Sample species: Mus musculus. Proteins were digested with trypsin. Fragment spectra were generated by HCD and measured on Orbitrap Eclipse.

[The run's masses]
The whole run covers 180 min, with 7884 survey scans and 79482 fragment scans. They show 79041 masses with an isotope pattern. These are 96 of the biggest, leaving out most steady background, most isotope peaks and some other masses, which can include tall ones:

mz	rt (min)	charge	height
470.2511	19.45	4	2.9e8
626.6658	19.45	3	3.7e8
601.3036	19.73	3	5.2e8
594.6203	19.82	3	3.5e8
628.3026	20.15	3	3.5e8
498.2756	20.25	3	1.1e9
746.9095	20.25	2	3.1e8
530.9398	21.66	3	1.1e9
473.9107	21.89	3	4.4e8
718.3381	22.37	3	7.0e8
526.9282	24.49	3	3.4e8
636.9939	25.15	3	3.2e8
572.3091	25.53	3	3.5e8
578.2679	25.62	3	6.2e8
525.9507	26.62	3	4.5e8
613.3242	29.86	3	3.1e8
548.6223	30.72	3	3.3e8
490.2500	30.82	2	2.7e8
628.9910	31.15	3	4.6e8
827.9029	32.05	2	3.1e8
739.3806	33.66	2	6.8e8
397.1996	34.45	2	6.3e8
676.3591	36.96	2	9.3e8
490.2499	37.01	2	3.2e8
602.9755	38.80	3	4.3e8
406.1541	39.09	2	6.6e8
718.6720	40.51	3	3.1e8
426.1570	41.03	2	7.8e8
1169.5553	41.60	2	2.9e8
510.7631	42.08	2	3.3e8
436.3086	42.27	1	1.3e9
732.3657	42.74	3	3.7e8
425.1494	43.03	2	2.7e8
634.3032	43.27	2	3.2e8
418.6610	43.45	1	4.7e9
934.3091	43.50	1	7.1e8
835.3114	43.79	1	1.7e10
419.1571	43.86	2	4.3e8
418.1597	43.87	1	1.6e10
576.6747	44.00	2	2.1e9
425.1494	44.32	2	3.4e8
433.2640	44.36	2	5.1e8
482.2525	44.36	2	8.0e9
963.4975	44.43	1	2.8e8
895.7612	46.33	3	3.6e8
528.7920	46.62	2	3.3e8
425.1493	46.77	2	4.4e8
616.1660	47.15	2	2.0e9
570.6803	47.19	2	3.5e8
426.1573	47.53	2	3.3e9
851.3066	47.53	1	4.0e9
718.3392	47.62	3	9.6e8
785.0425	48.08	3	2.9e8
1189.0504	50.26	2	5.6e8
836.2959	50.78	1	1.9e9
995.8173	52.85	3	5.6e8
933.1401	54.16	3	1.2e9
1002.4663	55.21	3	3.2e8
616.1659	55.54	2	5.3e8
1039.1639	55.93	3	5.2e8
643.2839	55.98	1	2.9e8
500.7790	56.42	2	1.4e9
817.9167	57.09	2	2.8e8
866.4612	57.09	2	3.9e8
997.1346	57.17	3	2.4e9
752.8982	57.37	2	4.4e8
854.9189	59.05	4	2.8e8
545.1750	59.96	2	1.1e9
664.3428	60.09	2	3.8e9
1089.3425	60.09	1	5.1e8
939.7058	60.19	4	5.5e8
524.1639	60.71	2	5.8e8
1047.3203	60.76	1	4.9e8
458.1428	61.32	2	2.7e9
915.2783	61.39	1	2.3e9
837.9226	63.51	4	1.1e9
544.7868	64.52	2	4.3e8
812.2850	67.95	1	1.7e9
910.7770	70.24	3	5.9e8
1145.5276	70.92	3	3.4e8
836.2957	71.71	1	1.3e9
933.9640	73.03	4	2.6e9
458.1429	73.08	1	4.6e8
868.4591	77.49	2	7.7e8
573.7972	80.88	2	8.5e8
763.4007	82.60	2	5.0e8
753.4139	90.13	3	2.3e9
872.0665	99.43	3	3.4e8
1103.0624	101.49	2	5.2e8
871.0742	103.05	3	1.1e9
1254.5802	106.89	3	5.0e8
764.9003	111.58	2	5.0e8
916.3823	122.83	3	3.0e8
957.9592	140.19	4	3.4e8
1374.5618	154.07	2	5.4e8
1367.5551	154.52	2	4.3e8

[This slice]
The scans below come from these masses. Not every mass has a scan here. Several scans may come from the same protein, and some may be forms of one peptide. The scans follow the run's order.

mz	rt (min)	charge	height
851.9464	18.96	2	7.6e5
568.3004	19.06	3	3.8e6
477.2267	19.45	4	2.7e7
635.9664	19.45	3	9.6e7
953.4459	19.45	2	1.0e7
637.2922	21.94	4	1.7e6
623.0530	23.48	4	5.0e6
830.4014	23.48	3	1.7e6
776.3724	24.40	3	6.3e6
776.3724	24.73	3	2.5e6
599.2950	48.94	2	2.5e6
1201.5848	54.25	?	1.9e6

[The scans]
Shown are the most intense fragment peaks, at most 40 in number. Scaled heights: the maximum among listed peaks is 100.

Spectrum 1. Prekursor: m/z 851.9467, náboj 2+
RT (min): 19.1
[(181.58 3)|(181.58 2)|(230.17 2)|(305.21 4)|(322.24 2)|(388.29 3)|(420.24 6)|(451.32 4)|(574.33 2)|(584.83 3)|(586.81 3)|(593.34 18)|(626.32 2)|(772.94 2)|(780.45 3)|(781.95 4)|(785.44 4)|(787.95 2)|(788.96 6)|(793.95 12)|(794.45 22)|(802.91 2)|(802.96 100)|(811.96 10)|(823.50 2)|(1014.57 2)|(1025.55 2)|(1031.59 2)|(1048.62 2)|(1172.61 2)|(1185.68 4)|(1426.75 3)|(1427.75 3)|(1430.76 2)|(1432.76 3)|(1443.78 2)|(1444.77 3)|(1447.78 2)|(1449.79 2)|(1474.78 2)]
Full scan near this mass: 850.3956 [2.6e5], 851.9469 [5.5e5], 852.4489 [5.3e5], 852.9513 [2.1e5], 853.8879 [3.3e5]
Best candidate: (tmtpro)-DHS(ph)RSREK(tmtpro)
Conf.: near certain
Lower-ranked matches: none close
Peaks accounted for:
- intact tag, 305.21
- b(1), 420.24
- y(1), 451.32
- y(7)-H3PO4++, 593.34
- b(3)-H3PO4, 626.32
- precursor-H3PO4++, 802.96
- y(4), 823.50
- b(6)-H3PO4, 1025.55
- y(6)-H3PO4, 1048.62
- y(7)-H3PO4, 1185.68

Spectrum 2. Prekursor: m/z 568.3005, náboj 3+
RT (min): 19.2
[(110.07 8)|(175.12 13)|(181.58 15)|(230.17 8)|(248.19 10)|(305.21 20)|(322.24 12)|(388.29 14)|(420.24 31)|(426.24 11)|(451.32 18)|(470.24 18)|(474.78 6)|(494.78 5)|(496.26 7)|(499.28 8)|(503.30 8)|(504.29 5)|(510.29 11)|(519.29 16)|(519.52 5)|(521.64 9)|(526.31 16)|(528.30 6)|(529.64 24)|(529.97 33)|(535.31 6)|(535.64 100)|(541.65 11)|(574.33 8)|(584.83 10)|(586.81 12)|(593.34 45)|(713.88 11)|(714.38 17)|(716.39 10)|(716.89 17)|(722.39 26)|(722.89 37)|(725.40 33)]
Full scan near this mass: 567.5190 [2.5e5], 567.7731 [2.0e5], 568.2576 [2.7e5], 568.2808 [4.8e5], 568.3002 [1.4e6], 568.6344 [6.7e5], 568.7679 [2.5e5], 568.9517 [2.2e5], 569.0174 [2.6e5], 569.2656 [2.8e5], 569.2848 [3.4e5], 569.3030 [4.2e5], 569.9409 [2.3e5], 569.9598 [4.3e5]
Best candidate: (tmtpro)-DHS(ph)RSREK(tmtpro)
Conf.: toss-up
Lower-ranked matches: (tmtpro)-DHSRS(ph)REK(tmtpro) - long shot
Fragments explained for the first candidate:
- imm. H, 110.07
- intact tag, 305.21
- b(1), 420.24
- y(1), 451.32
- precursor-H3PO4+++, 535.64
- y(7)-H3PO4++, 593.34

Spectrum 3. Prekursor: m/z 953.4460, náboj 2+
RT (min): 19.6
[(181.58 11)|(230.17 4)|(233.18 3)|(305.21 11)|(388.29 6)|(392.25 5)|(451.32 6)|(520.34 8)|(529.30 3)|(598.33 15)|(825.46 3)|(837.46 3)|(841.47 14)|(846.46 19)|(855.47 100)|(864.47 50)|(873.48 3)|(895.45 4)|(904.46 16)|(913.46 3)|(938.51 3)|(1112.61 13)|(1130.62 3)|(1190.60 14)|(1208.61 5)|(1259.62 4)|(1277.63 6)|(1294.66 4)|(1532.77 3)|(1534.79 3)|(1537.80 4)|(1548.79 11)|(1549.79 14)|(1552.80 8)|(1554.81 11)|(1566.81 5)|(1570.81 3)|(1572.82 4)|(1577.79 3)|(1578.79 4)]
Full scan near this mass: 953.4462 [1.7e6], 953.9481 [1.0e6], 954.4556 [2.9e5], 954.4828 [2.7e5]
Best candidate: (tmtpro)-SHS(ph)PSRHDS(ph)K(tmtpro)
Conf.: near certain
Lower-ranked matches: none close
Peaks accounted for:
- intact tag, 305.21
- b(1), 392.25
- y(1), 451.32
- y(2)-H3PO4, 520.34
- b(2), 529.30
- b(3)-H3PO4, 598.33
- precursor-H3PO4++, 904.46
- b(6)-H3PO4, 938.51
- y(7)-H3PO4, 1112.61
- b(8)-H3PO4, 1190.60

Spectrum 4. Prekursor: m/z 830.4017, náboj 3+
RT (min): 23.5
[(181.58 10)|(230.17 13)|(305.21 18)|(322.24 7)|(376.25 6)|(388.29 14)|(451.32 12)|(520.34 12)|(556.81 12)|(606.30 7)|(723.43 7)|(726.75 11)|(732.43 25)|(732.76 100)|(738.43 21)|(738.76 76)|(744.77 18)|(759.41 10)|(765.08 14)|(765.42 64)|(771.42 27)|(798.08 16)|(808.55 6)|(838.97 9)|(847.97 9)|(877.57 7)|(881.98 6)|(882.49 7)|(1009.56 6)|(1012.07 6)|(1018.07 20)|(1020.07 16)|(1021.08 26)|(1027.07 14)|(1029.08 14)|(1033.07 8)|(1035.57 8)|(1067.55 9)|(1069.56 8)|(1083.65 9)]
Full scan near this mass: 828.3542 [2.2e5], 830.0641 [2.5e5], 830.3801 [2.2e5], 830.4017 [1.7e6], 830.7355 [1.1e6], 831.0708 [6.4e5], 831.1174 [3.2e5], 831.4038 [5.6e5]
Best candidate: (tmtpro)-AK(tmtpro)S(ph)HS(ph)PSRHDS(ph)K(tmtpro)
Conf.: toss-up
Lower-ranked matches: (tmtpro)-AK(tmtpro)S(ph)HSPS(ph)RHDS(ph)K(tmtpro) - long shot
Fragments explained for the first candidate:
- intact tag, 305.21
- b(1), 376.25
- y(1), 451.32
- y(2)-H3PO4, 520.34
- b(4)++, 556.81
- b(2), 808.55
- b(3)-H3PO4, 877.57

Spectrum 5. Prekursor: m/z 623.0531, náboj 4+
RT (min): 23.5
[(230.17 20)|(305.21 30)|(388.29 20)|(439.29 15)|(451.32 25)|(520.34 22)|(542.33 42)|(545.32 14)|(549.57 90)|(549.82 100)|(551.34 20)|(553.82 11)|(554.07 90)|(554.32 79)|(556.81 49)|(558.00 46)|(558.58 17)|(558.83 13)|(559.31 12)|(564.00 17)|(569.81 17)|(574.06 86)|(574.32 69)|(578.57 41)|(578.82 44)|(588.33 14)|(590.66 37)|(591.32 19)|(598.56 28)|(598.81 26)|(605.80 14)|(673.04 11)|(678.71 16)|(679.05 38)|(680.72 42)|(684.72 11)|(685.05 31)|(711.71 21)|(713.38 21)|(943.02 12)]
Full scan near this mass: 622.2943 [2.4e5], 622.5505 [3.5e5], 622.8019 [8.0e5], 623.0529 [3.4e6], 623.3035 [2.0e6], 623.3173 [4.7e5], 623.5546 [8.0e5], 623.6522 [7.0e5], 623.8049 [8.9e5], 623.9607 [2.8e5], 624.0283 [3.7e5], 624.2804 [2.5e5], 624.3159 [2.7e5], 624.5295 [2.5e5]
Best candidate: (tmtpro)-AK(tmtpro)S(ph)HS(ph)PSRHDS(ph)K(tmtpro)
Conf.: toss-up
Lower-ranked matches: (tmtpro)-AK(tmtpro)S(ph)HSPS(ph)RHDS(ph)K(tmtpro) - long shot; (tmtpro)-AK(tmtpro)S(ph)HS(ph)PS(ph)RHDSK(tmtpro) - long shot
Fragments explained for the first candidate:
- intact tag, 305.21
- b(3)-H3PO4++, 439.29
- y(1), 451.32
- y(2)-H3PO4, 520.34
- b(4)++, 556.81
- b(5)-H3PO4++, 591.32
- precursor-H3PO4++++, 598.56
- precursor-H3PO4++++ iso1, 598.81
- y(7)++, 605.80

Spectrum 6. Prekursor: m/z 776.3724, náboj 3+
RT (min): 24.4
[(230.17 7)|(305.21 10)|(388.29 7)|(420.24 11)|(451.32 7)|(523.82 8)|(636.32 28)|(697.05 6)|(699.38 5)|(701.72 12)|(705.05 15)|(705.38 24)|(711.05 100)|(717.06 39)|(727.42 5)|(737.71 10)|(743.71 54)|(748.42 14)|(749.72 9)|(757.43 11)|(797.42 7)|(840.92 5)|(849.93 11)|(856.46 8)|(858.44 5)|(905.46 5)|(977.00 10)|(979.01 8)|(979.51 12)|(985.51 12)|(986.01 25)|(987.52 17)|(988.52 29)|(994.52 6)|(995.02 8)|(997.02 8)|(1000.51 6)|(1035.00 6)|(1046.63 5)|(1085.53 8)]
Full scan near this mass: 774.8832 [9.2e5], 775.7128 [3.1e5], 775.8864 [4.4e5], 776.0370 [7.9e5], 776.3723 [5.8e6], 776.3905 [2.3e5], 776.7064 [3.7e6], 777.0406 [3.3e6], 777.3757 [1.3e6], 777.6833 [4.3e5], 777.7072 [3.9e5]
Best candidate: (tmtpro)-DTDHSRS(ph)PS(ph)RSVSK(tmtpro)
Conf.: long shot
Lower-ranked matches: (tmtpro)-DTDHSRS(ph)PSRSVS(ph)K(tmtpro) - long shot; (tmtpro)-DTDHSRS(ph)PSRS(ph)VSK(tmtpro) - long shot
Fragments explained for the first candidate:
- intact tag, 305.21
- b(1), 420.24
- y(1), 451.32
- y(7)-H3PO4++, 523.82
- b(3), 636.32
- precursor-H3PO4+++, 743.71
- y(11)-H3PO4++, 797.42
- y(13)-H3PO4++, 905.46
- y(7)-H3PO4, 1046.63
- b(7)-H3PO4, 1085.53

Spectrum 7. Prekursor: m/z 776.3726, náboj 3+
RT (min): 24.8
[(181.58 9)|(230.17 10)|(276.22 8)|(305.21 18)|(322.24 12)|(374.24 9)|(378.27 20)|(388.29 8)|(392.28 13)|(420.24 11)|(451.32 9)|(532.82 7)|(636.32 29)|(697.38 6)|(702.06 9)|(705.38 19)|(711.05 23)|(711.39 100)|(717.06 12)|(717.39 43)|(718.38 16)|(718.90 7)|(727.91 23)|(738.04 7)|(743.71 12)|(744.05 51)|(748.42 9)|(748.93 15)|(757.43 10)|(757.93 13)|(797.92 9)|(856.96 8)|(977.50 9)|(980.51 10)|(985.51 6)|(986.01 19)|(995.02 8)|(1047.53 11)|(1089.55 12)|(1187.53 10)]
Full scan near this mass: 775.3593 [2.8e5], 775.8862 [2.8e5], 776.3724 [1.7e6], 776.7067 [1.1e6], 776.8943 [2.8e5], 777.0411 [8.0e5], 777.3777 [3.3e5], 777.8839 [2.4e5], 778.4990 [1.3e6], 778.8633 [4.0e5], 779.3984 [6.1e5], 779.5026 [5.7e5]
Best candidate: (tmtpro)-DTDHS(ph)RS(ph)PSRSVSK(tmtpro)
Conf.: toss-up
Lower-ranked matches: (tmtpro)-DTDHSRS(ph)PSRS(ph)VSK(tmtpro) - long shot; (tmtpro)-DTDHSRS(ph)PS(ph)RSVSK(tmtpro) - long shot; (tmtpro)-DT(ph)DHSRS(ph)PSRSVSK(tmtpro) - long shot
Fragments explained for the first candidate:
- intact tag, 305.21
- b(1), 420.24
- y(1), 451.32
- y(7)++, 532.82
- b(3), 636.32
- precursor-H3PO4+++, 743.71

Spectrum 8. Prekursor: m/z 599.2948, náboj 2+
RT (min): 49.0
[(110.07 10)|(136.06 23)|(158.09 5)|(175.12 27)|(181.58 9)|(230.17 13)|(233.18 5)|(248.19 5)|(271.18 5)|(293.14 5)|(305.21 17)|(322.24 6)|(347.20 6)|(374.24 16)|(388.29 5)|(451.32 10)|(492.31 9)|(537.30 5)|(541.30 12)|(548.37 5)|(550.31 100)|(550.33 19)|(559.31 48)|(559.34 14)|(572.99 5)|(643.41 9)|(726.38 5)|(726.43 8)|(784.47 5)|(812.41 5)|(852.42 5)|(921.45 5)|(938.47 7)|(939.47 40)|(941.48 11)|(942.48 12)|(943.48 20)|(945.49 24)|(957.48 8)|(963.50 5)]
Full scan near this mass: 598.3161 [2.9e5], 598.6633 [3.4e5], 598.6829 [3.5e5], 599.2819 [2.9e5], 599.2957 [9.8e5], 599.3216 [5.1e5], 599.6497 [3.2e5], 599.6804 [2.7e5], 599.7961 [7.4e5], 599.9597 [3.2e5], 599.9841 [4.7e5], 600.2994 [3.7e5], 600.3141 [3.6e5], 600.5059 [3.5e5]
Best candidate: (tmtpro)-S(ph)YSSTLR
Conf.: near certain
Lower-ranked matches: none close
Peaks accounted for:
- y(1)-NH3, 158.09
- y(1), 175.12
- y(2)-NH3, 271.18
- intact tag, 305.21
- b(2)-H3PO4, 537.30
- precursor-H3PO4++, 550.31
- y(6), 726.38
- b(5)-H3PO4, 812.41

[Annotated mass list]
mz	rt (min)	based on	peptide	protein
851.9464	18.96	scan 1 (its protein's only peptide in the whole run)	(tmtpro)-DHS(ph)RSREK(tmtpro)	Cpsf6 (rests on one peptide)
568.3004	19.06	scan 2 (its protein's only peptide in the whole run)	(tmtpro)-DHS(ph)RSREK(tmtpro) (site uncertain)	Cpsf6 (rests on one peptide)
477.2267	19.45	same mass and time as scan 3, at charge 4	(tmtpro)-SHS(ph)PSRHDS(ph)K(tmtpro)	Srsf4
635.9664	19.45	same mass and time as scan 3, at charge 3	(tmtpro)-SHS(ph)PSRHDS(ph)K(tmtpro)	Srsf4
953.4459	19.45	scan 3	(tmtpro)-SHS(ph)PSRHDS(ph)K(tmtpro)	Srsf4
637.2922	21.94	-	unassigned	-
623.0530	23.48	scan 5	(tmtpro)-AK(tmtpro)S(ph)HS(ph)PSRHDS(ph)K(tmtpro) (uncertain)	Srsf4, if the peptide is right
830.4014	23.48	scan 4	(tmtpro)-AK(tmtpro)S(ph)HS(ph)PSRHDS(ph)K(tmtpro) (site uncertain)	Srsf4
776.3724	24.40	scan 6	(tmtpro)-DTDHSRS(ph)PS(ph)RSVSK(tmtpro) (only a guess)	Srsf4, if the peptide is right
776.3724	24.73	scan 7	(tmtpro)-DTDHS(ph)RS(ph)PSRSVSK(tmtpro) (uncertain)	Srsf4, if the peptide is right
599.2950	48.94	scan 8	(tmtpro)-S(ph)YSSTLR	Mtmr10
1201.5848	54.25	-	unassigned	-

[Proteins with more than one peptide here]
- Scans 3 and 4: 2 peptides of Serine/arginine-rich splicing factor 4 (Srsf4, Q8VE97). These scans cover residues 287-298 of its 489 residues. Scans 5, 6 and 7 may belong here too.